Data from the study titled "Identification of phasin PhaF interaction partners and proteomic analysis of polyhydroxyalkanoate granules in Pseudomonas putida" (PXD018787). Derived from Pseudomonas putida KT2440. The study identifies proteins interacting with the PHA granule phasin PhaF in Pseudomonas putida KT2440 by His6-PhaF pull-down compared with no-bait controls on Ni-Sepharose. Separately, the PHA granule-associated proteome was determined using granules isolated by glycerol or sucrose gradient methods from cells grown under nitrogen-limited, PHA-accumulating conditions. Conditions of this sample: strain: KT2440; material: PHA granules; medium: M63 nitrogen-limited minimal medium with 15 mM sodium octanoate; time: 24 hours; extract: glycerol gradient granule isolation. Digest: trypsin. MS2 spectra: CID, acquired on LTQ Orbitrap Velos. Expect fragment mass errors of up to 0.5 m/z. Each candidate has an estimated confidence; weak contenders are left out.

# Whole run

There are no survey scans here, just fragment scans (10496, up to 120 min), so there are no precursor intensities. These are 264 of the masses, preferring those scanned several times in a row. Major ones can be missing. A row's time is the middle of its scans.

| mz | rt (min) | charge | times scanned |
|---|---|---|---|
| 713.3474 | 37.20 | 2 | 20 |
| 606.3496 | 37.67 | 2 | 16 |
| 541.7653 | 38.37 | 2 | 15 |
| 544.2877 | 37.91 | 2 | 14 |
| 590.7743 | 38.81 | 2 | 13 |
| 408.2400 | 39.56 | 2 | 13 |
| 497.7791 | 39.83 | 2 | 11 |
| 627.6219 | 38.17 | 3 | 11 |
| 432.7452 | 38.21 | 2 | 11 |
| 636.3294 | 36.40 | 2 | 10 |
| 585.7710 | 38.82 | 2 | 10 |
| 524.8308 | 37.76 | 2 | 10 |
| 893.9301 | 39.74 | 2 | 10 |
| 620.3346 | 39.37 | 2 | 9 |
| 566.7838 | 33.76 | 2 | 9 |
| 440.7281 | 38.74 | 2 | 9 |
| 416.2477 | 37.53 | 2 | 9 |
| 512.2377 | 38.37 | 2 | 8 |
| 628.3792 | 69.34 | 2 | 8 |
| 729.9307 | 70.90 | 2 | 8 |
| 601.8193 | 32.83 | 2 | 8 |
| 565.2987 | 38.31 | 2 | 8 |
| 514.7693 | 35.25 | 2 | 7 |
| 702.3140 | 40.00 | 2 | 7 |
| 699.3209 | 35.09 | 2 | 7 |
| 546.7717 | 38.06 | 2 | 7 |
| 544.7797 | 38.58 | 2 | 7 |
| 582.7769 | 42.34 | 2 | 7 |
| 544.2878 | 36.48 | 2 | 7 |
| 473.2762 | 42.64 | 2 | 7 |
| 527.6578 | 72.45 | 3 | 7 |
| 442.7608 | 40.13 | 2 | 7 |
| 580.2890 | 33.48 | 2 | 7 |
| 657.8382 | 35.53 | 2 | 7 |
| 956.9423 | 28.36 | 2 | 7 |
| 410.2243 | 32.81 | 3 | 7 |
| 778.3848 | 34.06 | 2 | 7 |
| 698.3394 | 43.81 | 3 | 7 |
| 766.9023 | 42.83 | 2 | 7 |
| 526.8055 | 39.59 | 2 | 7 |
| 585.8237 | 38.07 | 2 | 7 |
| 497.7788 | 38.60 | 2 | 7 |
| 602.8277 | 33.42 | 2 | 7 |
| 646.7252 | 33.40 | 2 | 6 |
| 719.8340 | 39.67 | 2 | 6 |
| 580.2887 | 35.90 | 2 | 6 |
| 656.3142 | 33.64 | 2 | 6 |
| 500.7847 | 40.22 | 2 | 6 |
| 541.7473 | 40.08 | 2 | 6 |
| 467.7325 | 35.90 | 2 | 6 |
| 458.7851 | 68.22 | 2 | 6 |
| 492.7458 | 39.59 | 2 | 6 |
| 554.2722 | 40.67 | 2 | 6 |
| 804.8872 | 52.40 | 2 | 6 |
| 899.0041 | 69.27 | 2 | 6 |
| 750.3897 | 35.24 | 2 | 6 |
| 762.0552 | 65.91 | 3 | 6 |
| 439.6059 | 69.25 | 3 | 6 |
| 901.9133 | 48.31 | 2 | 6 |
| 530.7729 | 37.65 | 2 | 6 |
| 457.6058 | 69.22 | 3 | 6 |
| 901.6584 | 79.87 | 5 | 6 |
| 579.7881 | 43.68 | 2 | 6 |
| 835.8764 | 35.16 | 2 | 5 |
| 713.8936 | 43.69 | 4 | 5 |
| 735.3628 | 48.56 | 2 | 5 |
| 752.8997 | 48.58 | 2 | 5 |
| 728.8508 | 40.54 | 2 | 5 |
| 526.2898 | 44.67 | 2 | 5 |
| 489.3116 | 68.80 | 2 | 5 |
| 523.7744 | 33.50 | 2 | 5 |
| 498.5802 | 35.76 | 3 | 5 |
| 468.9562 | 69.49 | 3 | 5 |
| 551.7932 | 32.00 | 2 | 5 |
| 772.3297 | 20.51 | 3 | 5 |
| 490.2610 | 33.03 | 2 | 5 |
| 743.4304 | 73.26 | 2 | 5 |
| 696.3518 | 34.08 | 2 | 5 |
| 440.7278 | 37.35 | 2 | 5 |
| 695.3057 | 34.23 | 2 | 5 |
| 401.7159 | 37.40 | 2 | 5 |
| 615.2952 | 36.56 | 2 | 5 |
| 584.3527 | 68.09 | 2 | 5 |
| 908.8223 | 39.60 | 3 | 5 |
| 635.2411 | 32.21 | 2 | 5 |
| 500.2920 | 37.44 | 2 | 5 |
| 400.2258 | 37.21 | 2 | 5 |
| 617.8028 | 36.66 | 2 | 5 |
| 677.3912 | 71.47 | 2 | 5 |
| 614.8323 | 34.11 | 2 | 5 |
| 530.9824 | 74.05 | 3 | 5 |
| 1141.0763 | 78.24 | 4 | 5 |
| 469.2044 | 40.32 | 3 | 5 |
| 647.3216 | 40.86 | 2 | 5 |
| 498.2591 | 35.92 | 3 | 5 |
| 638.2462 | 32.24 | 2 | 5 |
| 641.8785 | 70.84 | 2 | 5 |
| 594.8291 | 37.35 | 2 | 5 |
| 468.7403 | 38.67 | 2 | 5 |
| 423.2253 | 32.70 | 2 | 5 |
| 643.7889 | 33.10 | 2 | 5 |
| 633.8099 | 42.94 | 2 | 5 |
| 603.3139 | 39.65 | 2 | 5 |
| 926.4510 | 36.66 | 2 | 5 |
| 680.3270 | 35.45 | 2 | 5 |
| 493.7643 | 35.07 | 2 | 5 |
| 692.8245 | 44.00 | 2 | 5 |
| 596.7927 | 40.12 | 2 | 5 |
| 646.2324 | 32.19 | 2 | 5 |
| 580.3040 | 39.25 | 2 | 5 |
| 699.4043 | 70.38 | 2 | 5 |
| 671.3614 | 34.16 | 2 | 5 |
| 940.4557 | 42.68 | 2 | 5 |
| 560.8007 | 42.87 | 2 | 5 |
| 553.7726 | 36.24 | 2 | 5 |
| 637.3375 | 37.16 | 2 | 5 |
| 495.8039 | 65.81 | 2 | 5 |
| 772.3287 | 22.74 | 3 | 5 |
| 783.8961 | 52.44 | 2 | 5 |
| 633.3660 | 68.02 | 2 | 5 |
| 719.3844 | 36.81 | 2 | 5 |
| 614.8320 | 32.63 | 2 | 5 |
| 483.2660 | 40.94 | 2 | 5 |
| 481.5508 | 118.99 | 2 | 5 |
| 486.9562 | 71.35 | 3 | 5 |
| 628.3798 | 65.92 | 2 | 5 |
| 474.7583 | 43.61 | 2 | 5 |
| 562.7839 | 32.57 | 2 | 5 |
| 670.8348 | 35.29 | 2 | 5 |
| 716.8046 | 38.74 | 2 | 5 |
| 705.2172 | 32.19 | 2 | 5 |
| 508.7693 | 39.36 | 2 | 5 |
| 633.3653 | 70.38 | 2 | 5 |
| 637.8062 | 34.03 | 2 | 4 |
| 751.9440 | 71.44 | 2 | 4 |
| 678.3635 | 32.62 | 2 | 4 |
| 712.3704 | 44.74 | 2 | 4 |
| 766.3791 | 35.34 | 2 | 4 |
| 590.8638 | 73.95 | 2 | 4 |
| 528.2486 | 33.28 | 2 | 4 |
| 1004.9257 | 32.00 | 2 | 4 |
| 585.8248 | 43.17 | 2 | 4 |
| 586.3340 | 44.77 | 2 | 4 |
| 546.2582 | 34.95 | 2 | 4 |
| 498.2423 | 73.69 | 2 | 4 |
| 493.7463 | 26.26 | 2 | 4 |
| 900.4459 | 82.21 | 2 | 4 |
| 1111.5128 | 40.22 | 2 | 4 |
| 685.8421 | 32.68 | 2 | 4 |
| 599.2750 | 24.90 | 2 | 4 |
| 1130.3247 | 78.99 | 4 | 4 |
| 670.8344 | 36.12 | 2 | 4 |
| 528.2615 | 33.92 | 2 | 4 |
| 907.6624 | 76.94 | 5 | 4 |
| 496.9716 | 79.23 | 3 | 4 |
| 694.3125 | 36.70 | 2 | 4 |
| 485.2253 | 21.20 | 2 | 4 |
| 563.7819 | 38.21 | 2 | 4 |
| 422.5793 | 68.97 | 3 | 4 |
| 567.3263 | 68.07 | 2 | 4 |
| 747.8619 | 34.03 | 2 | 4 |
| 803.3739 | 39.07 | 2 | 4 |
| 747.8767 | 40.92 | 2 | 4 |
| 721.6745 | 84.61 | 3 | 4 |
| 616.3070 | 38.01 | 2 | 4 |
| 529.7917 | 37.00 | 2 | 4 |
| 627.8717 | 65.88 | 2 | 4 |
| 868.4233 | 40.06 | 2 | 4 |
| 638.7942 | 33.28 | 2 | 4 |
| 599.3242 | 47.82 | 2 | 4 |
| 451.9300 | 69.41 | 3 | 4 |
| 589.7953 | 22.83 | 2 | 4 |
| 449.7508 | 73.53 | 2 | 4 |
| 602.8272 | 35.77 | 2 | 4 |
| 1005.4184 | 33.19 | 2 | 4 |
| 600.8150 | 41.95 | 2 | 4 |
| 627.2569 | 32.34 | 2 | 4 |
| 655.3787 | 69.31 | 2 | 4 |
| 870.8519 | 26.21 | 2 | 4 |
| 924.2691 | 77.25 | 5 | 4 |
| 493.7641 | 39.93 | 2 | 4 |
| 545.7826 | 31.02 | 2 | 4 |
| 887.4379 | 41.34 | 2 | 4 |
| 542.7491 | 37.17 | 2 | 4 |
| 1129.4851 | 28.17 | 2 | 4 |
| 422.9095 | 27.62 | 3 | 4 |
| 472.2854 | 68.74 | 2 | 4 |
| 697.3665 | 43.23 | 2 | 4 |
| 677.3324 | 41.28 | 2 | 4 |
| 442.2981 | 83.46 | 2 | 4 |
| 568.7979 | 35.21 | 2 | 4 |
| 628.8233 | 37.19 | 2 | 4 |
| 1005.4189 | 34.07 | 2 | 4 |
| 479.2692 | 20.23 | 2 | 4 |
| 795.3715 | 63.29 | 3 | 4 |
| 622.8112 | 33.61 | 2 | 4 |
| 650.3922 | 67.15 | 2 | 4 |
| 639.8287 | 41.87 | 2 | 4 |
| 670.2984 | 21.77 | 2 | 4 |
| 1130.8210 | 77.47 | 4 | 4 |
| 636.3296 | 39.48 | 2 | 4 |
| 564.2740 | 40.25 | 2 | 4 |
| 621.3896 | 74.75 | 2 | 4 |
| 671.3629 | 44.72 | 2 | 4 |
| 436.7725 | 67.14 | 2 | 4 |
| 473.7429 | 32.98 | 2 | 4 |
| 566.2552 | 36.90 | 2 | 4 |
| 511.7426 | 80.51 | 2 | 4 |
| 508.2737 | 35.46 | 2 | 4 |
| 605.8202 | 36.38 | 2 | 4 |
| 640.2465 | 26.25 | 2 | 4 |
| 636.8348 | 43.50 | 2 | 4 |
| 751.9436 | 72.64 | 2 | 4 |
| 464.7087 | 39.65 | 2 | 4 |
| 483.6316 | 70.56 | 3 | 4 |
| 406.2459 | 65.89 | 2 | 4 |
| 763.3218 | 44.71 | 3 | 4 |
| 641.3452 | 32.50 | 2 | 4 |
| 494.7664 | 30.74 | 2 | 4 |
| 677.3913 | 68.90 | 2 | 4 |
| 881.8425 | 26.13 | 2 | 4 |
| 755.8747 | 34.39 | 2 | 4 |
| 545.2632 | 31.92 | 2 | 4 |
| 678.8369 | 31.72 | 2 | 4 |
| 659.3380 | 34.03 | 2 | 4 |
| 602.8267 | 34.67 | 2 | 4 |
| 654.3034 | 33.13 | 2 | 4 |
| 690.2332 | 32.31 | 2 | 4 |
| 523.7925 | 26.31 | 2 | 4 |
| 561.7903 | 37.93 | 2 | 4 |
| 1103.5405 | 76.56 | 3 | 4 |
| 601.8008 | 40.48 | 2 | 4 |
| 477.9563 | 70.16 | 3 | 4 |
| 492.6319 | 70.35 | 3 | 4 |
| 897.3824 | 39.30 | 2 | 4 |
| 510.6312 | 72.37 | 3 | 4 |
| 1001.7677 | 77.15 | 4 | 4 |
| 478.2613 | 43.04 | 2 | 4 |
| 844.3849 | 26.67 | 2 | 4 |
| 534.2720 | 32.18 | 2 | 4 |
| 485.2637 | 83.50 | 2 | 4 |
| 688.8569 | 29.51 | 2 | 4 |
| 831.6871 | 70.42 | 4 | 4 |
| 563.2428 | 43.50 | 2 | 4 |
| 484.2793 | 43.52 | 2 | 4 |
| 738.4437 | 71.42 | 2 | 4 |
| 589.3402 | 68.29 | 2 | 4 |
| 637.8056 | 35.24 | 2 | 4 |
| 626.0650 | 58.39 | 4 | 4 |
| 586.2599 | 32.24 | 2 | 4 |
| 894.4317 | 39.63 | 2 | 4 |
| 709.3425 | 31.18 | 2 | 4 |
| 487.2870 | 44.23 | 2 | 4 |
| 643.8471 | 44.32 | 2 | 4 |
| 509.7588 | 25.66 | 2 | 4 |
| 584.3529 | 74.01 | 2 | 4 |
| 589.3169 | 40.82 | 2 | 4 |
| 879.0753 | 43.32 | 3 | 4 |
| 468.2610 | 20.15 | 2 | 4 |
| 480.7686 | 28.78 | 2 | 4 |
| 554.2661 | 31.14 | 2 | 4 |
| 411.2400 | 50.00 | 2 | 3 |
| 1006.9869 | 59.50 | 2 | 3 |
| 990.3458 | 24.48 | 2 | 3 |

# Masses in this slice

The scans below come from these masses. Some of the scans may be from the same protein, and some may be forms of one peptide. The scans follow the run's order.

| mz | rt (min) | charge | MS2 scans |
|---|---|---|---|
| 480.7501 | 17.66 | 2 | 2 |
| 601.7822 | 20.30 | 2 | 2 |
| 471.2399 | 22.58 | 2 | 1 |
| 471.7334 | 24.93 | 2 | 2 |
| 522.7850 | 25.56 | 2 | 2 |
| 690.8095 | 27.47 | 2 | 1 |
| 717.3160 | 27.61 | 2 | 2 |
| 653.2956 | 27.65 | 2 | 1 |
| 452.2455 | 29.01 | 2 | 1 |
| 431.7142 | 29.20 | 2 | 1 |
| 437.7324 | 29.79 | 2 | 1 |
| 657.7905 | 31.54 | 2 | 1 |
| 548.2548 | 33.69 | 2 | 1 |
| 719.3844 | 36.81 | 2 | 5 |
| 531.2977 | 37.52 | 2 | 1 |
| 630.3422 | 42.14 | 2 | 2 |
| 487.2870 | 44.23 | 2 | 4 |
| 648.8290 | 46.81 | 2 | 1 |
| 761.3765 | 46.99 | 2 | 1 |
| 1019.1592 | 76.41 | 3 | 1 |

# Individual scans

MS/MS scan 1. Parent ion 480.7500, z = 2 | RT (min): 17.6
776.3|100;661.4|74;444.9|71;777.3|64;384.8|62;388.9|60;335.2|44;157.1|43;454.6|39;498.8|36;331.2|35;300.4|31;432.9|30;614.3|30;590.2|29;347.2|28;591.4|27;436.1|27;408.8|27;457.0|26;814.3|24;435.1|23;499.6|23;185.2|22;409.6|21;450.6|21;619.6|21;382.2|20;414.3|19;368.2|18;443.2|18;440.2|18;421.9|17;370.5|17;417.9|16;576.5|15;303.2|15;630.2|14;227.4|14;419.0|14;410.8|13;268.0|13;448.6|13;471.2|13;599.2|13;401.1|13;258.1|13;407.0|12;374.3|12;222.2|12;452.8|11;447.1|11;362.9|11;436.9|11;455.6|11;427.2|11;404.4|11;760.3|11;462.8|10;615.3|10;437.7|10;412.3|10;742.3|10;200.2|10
Identified fragments:
157.1: a(2)
185.2: b(2)
258.1: y(2)-18
300.4: b(3)
331.2: y(6)^2
347.2: y(3)
388.9: y(7)^2
590.2: y(5)
614.3: b(6)
615.3: b(6) 13C
661.4: y(6)
776.3: y(7)
777.3: y(7) 13C
814.3: b(8)
Putative peptide: AIDAKDAEK (confident, 99%)

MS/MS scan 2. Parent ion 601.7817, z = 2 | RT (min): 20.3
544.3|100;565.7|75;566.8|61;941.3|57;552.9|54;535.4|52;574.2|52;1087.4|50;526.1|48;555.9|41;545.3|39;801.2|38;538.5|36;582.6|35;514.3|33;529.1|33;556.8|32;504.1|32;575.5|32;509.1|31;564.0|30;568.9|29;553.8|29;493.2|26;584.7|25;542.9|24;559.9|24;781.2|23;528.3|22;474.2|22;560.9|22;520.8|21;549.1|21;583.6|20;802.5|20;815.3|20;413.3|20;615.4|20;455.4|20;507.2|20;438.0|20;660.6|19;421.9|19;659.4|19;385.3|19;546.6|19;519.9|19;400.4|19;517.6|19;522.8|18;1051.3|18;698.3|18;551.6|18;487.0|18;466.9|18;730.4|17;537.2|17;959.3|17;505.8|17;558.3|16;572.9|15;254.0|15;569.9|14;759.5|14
Identified fragments:
474.2: y(4)
526.1: b(6)-18
537.2: y(12)^2
544.3: b(6) or b(12)^2
659.4: y(7)
730.4: y(8)
801.2: y(9)
941.3: b(11)-18
959.3: b(11)
1087.4: b(12)
Putative peptide: ESGQAAAGGETKP (confident, 99%)

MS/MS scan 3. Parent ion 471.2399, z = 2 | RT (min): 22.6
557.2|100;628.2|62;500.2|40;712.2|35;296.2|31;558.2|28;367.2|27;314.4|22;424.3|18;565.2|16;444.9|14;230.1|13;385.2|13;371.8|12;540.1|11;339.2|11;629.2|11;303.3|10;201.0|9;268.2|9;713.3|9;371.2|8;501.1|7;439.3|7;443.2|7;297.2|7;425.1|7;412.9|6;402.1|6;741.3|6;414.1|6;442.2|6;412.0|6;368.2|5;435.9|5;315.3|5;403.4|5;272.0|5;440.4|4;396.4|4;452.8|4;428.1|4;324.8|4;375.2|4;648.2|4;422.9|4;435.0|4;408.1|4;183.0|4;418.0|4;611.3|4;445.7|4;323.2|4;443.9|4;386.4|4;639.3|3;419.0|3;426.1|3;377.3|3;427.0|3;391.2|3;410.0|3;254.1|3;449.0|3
Identified fragments:
183.0: b(2)-18
201.0: b(2)
296.2: b(3)-18
367.2: b(4)-18
368.2: b(4)-18 13C
385.2: b(4) or y(3)-18
442.2: b(5)
500.2: y(4)
501.1: y(4) 13C
540.1: y(5)-17
557.2: y(5)
558.2: y(5) 13C
611.3: y(6)-17
628.2: y(6)
629.2: y(6) 13C
741.3: y(7)
Putative peptide: EAIAGPNNR (confident, 99%)

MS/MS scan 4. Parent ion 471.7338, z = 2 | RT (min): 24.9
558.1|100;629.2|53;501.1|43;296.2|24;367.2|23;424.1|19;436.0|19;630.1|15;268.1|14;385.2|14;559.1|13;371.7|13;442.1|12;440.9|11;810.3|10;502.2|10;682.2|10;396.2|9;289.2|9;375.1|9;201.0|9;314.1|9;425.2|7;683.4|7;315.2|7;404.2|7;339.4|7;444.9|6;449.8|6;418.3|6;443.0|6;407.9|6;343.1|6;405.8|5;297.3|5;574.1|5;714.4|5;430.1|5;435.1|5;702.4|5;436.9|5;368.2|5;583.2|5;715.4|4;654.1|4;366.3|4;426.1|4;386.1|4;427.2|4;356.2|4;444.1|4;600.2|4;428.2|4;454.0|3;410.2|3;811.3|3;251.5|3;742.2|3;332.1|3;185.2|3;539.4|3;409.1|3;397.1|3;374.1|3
Identified fragments:
201.0: b(2)
289.2: y(2)
296.2: b(3)-18
314.1: b(3)
367.2: b(4)-18
368.2: b(4)-18 13C
371.7: y(7)^2
385.2: b(4)
404.2: y(3)
424.1: b(5)-18
425.2: b(5)-18 13C
442.1: b(5)
501.1: y(4)
502.2: y(4) 13C
558.1: y(5)
559.1: y(5) 13C
629.2: y(6)
630.1: y(6) 13C
654.1: b(7)
742.2: y(7)
Putative peptide: EAIAGPN(deam)NR (probable, 90%) / EAIAGPNN(deam)R (unlikely, 10%)

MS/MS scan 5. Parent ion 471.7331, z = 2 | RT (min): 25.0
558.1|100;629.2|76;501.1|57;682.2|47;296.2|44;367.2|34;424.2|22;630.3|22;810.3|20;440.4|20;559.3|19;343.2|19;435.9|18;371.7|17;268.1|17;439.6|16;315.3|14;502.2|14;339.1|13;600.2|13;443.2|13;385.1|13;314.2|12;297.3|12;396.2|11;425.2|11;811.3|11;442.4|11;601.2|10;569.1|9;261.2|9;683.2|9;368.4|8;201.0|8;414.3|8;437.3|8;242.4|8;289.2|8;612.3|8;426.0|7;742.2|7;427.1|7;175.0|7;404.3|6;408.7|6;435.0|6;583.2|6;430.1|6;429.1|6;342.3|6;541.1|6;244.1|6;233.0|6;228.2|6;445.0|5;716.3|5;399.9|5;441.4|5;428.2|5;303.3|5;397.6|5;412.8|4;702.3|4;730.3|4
Same precursor as scan 4 and at about the same time. Shared peaks include scan 4's b(3), b(4), y(2), y(4), y(5), y(6), y(7) and y(7)^2.
Identified fragments:
175.0: y(1)
201.0: b(2)
289.2: y(2)
296.2: b(3)-18
314.2: b(3)
315.3: y(6)^2
367.2: b(4)-18
368.4: b(4)-18 13C
371.7: y(7)^2
385.1: b(4)
424.2: b(5)-18
501.1: y(4)
502.2: y(4) 13C
541.1: y(5)-17
558.1: y(5)
559.3: y(5) 13C
612.3: y(6)-17
629.2: y(6)
630.3: y(6) 13C
742.2: y(7)
Putative peptide: EAIAGPN(deam)NR (likely, 65%) / EAIAGPNN(deam)R (unlikely, 30%)

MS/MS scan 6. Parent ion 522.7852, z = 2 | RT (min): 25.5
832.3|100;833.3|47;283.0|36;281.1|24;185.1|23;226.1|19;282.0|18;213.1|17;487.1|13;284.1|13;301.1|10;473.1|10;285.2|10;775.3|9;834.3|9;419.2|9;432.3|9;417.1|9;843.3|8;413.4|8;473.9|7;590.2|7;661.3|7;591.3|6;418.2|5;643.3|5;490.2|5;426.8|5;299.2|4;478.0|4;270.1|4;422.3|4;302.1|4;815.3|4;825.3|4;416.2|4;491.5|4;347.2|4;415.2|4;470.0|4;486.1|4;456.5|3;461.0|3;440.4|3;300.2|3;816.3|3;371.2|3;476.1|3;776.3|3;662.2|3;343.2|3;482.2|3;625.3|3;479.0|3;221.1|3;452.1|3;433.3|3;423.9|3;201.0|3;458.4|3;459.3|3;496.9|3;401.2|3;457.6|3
Identified fragments:
185.1: a(2)
213.1: b(2)
270.1: b(3)
347.2: y(3)
417.1: y(8)^2
473.1: y(9)^2
476.1: y(4)
590.2: y(5)
643.3: y(6)-18
661.3: y(6)
662.2: y(6) 13C
775.3: y(7)
776.3: y(7) 13C
815.3: y(8)-17
832.3: y(8)
833.3: y(8) 13C
Putative peptide: VIGNANETVK (confident, 98%)

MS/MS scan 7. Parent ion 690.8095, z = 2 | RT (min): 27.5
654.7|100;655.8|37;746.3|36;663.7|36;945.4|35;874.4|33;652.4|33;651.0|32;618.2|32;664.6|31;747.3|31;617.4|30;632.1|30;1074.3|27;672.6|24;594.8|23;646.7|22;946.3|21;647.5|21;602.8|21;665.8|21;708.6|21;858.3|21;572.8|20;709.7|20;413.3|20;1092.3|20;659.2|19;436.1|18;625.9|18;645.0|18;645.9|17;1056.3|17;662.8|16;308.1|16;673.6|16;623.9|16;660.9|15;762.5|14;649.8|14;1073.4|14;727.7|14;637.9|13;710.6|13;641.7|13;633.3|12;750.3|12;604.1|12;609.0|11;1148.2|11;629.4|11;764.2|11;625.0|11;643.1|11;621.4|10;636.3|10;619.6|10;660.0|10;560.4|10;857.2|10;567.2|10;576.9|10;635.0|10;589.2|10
Identified fragments:
308.1: b(2)
436.1: b(3)
560.4: y(5)
617.4: y(6)
618.2: b(5)-17
746.3: y(7)
764.2: b(6)
874.4: y(8)
945.4: y(9)
946.3: y(9) 13C
1073.4: y(10)
Putative peptide: FC(cam)QAQEGNEAVK (confident, 99%)

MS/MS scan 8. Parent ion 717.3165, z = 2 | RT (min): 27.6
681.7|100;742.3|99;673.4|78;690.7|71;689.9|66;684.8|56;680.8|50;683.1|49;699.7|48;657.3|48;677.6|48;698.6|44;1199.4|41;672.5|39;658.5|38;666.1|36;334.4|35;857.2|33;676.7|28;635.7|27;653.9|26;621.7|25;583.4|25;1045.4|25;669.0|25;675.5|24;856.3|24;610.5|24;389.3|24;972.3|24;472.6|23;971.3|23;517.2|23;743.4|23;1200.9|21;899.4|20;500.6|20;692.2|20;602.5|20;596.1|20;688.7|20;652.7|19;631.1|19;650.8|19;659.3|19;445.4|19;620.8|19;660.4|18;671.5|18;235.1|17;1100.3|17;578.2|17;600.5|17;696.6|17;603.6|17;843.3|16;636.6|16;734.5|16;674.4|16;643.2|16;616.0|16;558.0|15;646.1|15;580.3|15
Identified fragments:
235.1: b(2)
389.3: y(3)
517.2: y(4)
578.2: b(5)
600.5: y(10)^2
692.2: b(6)
742.3: y(6)
743.4: y(6) 13C
856.3: y(7)
899.4: b(8)-18
971.3: y(8)
1045.4: b(9)
1100.3: y(9)
1199.4: y(10)
Putative peptide: SM(ox)VEDNPQQVDR (confident, 99%)

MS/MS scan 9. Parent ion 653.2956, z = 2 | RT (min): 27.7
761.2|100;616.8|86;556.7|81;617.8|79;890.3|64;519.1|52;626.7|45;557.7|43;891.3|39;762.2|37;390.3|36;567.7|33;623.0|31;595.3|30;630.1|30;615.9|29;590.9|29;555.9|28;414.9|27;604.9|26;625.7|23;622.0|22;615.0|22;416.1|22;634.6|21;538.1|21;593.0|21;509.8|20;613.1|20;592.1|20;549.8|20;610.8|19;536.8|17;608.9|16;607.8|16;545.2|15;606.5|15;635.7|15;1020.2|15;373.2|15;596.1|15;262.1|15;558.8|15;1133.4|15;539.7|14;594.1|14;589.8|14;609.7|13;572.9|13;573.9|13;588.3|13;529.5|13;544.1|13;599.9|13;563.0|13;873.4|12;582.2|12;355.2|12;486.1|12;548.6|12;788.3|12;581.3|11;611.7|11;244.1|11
Identified fragments:
244.1: y(2)-18
262.1: y(2)
390.3: y(3)
519.1: y(4)
545.2: b(5)
567.7: y(9)^2
761.2: y(6)
762.2: y(6) 13C
890.3: y(7)
891.3: y(7) 13C
1133.4: y(9)
Putative peptide: TANEELEEQSR (confident, 99%)

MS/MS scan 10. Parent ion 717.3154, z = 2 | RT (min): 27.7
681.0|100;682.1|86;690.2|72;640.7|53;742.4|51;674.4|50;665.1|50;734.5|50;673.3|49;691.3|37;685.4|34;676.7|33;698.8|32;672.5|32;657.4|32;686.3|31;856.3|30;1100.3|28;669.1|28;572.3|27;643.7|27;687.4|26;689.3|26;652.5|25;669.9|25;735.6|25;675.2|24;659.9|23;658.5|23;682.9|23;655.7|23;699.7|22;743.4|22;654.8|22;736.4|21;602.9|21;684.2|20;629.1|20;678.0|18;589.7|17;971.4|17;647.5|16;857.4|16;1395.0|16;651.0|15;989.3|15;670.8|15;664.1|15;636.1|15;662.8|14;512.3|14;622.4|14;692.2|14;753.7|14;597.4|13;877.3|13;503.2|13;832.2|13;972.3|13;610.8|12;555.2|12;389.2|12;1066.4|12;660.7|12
Same precursor as scan 8 and at about the same time. The peaks in common include that scan's y(3), y(6), y(7), y(8) and y(9).
Identified fragments:
389.2: y(3)
742.4: y(6)
743.4: y(6) 13C
856.3: y(7)
857.4: y(7) 13C
971.4: y(8)
972.3: y(8) 13C
1100.3: y(9)
Putative peptide: SM(ox)VEDNPQQVDR (probable, 90%)

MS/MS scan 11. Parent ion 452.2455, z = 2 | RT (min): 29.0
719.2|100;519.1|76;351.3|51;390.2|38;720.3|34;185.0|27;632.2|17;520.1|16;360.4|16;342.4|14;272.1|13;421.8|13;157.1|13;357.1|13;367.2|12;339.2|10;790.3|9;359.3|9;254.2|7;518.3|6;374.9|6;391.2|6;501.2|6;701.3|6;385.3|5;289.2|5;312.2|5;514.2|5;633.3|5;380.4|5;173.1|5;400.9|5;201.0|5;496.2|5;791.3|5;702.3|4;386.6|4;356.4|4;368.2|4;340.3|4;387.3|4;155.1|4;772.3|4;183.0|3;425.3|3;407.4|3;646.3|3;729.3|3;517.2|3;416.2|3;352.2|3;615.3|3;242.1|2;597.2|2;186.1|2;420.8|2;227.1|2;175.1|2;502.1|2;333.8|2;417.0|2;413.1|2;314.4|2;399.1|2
Identified fragments:
157.1: a(2)
185.0: b(2)
272.1: b(3)
289.2: y(2)
351.3: y(6)-18^2
357.1: a(4)
360.4: y(6)^2
367.2: b(4)-18
368.2: b(4)-18 13C
385.3: b(4)
390.2: y(3)
391.2: y(3) 13C
496.2: b(5)-18
501.2: y(4)-18
514.2: b(5)
519.1: y(4)
520.1: y(4) 13C
597.2: b(6)-18
615.3: b(6)
632.2: y(5)
633.3: y(5) 13C
719.2: y(6)
720.3: y(6) 13C
729.3: b(7)
772.3: y(7)-18
790.3: y(7)
791.3: y(7) 13C
Putative peptide: LASLETNR (confident, 99%)

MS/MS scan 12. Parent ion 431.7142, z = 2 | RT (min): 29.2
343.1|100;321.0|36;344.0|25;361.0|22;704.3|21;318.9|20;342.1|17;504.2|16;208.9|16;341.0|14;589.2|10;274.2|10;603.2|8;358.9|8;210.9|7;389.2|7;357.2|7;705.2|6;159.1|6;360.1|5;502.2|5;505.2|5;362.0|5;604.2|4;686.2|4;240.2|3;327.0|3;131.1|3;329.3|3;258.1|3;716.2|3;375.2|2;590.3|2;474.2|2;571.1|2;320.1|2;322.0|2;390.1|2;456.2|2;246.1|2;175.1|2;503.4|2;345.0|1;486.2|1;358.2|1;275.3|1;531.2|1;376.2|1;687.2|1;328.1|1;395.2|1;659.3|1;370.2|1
Identified fragments:
131.1: a(2)
159.1: b(2)
274.2: y(2) or b(3)
343.1: b(4)-18
361.0: b(4)
362.0: b(4) 13C
389.2: y(3)
390.1: y(3) 13C
474.2: b(5)
502.2: y(4)
503.4: y(4) 13C
589.2: b(6) or y(5)
686.2: y(6)-18
704.3: y(6)
705.2: y(6) 13C
Putative peptide: SADSLDVR (confident, 98%)

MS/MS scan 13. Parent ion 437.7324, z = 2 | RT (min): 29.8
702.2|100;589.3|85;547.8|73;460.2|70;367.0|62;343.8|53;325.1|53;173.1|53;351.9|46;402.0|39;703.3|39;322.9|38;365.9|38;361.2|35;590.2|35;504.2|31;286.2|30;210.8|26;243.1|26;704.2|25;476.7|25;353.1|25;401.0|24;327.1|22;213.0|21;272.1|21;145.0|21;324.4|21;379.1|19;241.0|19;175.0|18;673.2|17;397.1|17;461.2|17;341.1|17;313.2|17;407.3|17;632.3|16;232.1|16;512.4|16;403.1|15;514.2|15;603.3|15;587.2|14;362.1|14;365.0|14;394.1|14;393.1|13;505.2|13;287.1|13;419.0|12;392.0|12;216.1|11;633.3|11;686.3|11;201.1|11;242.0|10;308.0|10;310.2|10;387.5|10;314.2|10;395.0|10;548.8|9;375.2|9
Identified fragments:
173.1: b(2)
175.0: y(1)
232.1: y(2)
286.2: b(3)
351.9: y(6)^2
361.2: y(3)
460.2: y(4)
461.2: y(4) 13C
589.3: y(5)
590.2: y(5) 13C
702.2: y(6)
703.3: y(6) 13C
Putative peptide: TALEVEGR (confident, 99%)

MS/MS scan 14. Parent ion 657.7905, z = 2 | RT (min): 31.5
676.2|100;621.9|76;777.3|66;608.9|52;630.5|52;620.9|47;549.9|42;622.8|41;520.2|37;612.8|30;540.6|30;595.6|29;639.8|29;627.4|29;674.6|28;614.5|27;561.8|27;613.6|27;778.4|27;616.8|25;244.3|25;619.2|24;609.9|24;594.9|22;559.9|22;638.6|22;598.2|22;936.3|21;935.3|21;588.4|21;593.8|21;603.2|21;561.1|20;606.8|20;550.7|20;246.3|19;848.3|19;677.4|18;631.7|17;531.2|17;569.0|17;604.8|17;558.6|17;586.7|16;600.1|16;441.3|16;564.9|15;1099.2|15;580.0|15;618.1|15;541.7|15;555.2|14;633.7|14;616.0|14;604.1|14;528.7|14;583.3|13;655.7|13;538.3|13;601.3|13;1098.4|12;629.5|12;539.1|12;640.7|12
Identified fragments:
520.2: y(4)
538.3: b(5)
549.9: y(10)^2
614.5: y(11)^2
619.2: y(5)
676.2: y(6)
677.4: y(6) 13C
777.3: y(7)
778.4: y(7) 13C
848.3: y(8)
935.3: y(9)
1098.4: y(10)
Putative peptide: SEYSATGVETDR (confident, 99%)

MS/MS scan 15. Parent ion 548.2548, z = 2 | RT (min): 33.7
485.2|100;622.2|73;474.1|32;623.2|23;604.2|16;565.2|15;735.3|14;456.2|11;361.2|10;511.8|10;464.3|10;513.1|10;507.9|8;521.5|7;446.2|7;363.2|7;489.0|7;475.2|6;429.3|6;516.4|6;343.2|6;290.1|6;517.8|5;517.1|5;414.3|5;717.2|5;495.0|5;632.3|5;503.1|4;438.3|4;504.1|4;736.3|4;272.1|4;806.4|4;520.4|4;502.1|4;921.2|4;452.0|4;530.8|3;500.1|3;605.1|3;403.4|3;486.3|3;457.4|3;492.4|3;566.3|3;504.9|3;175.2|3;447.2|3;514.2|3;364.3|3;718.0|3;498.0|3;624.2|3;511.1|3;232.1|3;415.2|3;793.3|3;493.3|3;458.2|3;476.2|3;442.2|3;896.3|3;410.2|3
Identified fragments:
232.1: y(2)
272.1: b(3)-18
290.1: b(3)
343.2: b(4)-18
361.2: b(4)
363.2: y(3)
456.2: b(5)-18
457.4: b(5)-18 13C
464.3: y(4)
474.1: b(5)
475.2: b(5) 13C
565.2: y(5)
566.3: y(5) 13C
604.2: y(6)-18 or a(7)
622.2: y(6)
623.2: y(6) 13C
632.3: b(7)
735.3: y(7)
736.3: y(7) 13C
806.4: y(8)
Putative peptide: SSDALGTTMGR (confident, 99%)

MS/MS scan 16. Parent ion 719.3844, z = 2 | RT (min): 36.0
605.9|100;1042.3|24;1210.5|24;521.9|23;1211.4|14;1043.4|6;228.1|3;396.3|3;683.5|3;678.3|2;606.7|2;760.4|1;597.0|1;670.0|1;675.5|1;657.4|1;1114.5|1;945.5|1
Identified fragments:
396.3: b(4)
521.9: y(11)^2
605.9: y(13)^2
678.3: b(7)
760.4: y(8)
945.5: y(10)
1042.3: y(11)
1043.4: y(11) 13C
1210.5: y(13)
1211.4: y(13) 13C
Putative peptide: VQPAPGQSGIDAAVK (probable, 90%)

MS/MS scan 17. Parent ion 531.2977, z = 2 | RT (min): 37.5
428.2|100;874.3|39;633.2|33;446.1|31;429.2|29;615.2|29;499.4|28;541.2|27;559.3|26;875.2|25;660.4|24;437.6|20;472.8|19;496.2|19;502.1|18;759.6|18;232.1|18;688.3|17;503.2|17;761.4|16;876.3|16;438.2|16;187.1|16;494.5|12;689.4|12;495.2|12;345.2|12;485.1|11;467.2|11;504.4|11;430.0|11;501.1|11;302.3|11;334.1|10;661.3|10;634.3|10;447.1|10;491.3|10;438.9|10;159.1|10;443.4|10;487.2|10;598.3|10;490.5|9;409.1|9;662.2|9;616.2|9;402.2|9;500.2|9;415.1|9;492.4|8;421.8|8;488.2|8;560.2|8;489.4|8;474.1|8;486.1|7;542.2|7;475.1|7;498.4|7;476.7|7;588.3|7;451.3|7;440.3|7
Identified fragments:
159.1: a(2)
187.1: b(2)
232.1: y(2)
345.2: y(3)
402.2: b(4)
428.2: y(4)-18
438.2: y(8)^2
446.1: y(4)
447.1: y(4) 13C
559.3: y(5)
560.2: y(5) 13C
588.3: a(6)
598.3: b(6)-18
660.4: y(6)
661.3: y(6) 13C
761.4: y(7)
Putative peptide: VSNTTLTLGR (confident, 99%)

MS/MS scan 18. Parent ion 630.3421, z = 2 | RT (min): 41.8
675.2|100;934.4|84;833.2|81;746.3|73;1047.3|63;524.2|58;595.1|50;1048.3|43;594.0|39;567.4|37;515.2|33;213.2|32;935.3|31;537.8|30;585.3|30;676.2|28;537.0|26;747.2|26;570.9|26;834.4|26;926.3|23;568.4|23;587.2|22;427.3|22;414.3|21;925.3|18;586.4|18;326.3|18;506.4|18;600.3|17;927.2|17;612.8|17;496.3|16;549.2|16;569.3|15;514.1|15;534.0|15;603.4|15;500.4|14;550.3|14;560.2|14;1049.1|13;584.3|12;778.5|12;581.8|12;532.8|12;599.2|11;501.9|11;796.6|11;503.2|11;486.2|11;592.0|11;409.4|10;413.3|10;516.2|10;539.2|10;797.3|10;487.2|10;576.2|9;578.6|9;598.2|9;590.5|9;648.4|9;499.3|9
Identified fragments:
213.2: b(2)
326.3: b(3)
427.3: b(4)
486.2: a(5) or y(4)-17
496.3: b(5)-18
503.2: y(4)
514.1: b(5)
524.2: y(10)^2
560.2: y(5)
585.3: b(6)
675.2: y(6)
676.2: y(6) 13C
746.3: y(7)
747.2: y(7) 13C
833.2: y(8)
834.4: y(8) 13C
934.4: y(9)
935.3: y(9) 13C
1047.3: y(10)
1048.3: y(10) 13C
Putative peptide: LVLTSAN(deam)GQDIK (confident, 98%)

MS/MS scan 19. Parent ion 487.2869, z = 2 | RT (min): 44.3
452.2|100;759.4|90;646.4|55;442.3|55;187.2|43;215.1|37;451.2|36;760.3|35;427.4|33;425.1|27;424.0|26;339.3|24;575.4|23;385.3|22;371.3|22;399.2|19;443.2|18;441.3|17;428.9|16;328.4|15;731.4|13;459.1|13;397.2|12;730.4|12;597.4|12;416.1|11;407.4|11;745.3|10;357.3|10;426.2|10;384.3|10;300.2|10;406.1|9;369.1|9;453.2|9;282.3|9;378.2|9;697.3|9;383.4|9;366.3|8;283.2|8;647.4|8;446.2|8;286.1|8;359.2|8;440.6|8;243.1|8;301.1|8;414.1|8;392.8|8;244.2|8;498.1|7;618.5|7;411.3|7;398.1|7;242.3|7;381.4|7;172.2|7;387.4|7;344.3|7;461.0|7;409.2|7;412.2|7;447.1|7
Identified fragments:
187.2: a(2)
215.1: b(2)
300.2: a(3)
328.4: b(3)
381.4: b(4)-18
399.2: b(4)
575.4: y(5)
646.4: y(6)
647.4: y(6) 13C
730.4: b(7)
759.4: y(7)
760.3: y(7) 13C
Putative peptide: TLLAYPAPK (confident, 98%)

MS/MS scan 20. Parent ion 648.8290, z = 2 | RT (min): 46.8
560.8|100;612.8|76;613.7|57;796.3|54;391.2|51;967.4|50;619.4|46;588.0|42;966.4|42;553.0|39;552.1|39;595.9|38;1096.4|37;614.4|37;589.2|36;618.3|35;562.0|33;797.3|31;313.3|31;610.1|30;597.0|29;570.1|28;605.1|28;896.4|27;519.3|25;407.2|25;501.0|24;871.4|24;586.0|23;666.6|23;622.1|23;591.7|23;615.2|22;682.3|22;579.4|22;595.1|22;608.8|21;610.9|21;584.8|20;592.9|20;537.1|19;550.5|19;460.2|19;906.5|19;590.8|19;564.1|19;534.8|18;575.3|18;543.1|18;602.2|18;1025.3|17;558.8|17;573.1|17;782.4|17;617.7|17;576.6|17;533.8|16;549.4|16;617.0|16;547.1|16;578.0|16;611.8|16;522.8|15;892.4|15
Identified fragments:
391.2: y(3)
501.0: b(6) or y(4)-18
519.3: y(4)
682.3: y(5)
796.3: y(6)
797.3: y(6) 13C
892.4: y(7)-17
906.5: b(9)
966.4: y(8)
Putative peptide: ASTAGINYQPFK (confident, 99%)

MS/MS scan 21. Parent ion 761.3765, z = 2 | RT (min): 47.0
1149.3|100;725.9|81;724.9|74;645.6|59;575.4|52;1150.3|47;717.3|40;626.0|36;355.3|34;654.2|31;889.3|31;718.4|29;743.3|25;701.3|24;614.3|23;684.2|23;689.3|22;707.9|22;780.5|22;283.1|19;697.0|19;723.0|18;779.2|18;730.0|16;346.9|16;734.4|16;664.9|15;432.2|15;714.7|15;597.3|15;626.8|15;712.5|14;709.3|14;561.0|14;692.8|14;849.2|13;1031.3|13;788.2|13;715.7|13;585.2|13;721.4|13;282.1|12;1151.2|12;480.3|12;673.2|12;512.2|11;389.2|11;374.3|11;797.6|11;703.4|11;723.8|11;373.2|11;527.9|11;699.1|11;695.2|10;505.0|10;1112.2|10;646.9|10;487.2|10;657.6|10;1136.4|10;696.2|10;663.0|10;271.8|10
Identified fragments:
355.3: b(4)-18
373.2: b(4)
374.3: y(4)
487.2: y(5)
575.4: y(11)^2
626.0: y(12)^2
654.2: y(13)^2
673.2: y(7)
734.4: b(7)
788.2: y(8)
849.2: b(8)
889.3: y(9)
1149.3: y(11)
1150.3: y(11) 13C
Putative peptide: TLGTPYTDADIAGAR (confident, 99%)

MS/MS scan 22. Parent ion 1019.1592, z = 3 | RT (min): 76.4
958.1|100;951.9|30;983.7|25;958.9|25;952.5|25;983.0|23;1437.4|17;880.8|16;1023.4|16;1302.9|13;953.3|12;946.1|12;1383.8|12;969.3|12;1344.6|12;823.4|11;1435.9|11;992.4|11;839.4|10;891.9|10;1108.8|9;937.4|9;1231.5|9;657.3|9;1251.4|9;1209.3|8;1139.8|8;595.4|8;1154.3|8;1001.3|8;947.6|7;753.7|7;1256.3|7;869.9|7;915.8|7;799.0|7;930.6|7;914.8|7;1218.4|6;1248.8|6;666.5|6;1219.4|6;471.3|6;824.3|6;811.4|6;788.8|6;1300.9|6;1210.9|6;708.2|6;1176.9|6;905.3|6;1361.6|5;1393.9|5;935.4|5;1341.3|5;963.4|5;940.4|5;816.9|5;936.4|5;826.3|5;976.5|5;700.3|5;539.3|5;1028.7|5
Identified fragments:
595.4: y(5)
823.4: y(7)
824.3: y(7) 13C
958.1: y(26)^3
969.3: y(17)^2
1023.4: y(9)
1231.5: b(23)^2
1300.9: y(23)^2
1344.6: y(24)^2
1383.8: b(26)^2
Putative peptide: ALPSSFQGAFLHSAEFDNLSIDLGTFDR (possible, 45%) / ALPSSFQGAFLHSAEFDNLSLDLGTFDR (possible, 45%)

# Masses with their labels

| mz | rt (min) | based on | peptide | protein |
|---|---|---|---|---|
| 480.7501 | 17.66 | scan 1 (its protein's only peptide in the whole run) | AIDAKDAEK | rpsT (rests on one peptide) |
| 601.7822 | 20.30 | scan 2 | ESGQAAAGGETKP | ccmE |
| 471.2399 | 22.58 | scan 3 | EAIAGPNNR | opdP |
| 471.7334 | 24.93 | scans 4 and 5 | EAIAGPN(deam)NR (site uncertain) | opdP |
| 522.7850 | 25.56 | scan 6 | VIGNANETVK | histidine kinase (Q88GG3) |
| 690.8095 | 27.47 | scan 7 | FC(cam)QAQEGNEAVK | 3-methylmercaptopropionyl-CoA dehydrogenase (Q88QW6) |
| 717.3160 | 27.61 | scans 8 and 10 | SM(ox)VEDNPQQVDR | histidine kinase (Q88GG3) |
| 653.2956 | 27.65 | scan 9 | TANEELEEQSR | histidine kinase (Q88GG3) |
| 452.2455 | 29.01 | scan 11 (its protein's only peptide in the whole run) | LASLETNR | Uncharacterized protein (Q88LS9) (rests on one peptide) |
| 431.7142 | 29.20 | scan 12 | SADSLDVR | ccmE |
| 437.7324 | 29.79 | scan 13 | TALEVEGR | ccoO-II |
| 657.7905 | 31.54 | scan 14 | SEYSATGVETDR | opdP |
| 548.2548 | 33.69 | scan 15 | SSDALGTTMGR | fliC |
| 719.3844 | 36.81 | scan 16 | VQPAPGQSGIDAAVK | fadE |
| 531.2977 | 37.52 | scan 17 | VSNTTLTLGR | opdP |
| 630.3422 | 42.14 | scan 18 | LVLTSAN(deam)GQDIK | fliC |
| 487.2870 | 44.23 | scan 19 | TLLAYPAPK | fadE |
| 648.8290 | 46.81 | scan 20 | ASTAGINYQPFK | opdP |
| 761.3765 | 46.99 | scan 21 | TLGTPYTDADIAGAR | ccoO-II |
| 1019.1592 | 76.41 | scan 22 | ALPSSFQGAFLHSAEFDNLSIDLGTFDR (I or L uncertain) | opdP |

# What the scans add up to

- Scans 2 and 12: 2 peptides of Cytochrome c-type biogenesis protein CcmE (ccmE, Q88EX9). These scans cover residues 68-75 and 139-151 of its 151 residues.
- Scans 3, 4, 5, 14, 17, 20 and 22: 5 peptides of Glycine-glutamate dipeptide porin (opdP, Q88PG7). These scans cover residues 125-133, 158-167, 182-209 and 223-246 of its 459 residues.
- Scans 6, 8, 9 and 10: 3 peptides of histidine kinase (PP_3761, Q88GG3). These scans cover residues 54-63, 103-114 and 419-429 of its 1155 residues.
- Scans 13 and 21: 2 peptides of Cytochrome c oxidase subunit, cbb3-type (ccoO-II, Q88F43). These scans cover residues 49-56 and 161-175 of its 202 residues.
- Scans 15 and 18: 2 peptides of Flagellin (fliC, Q88ES5). These scans cover residues 21-31 and 460-471 of its 687 residues.
- Scans 16 and 19: 2 peptides of Acyl-coenzyme A dehydrogenase (fadE, Q88LN6). These scans cover residues 115-123 and 760-774 of its 815 residues.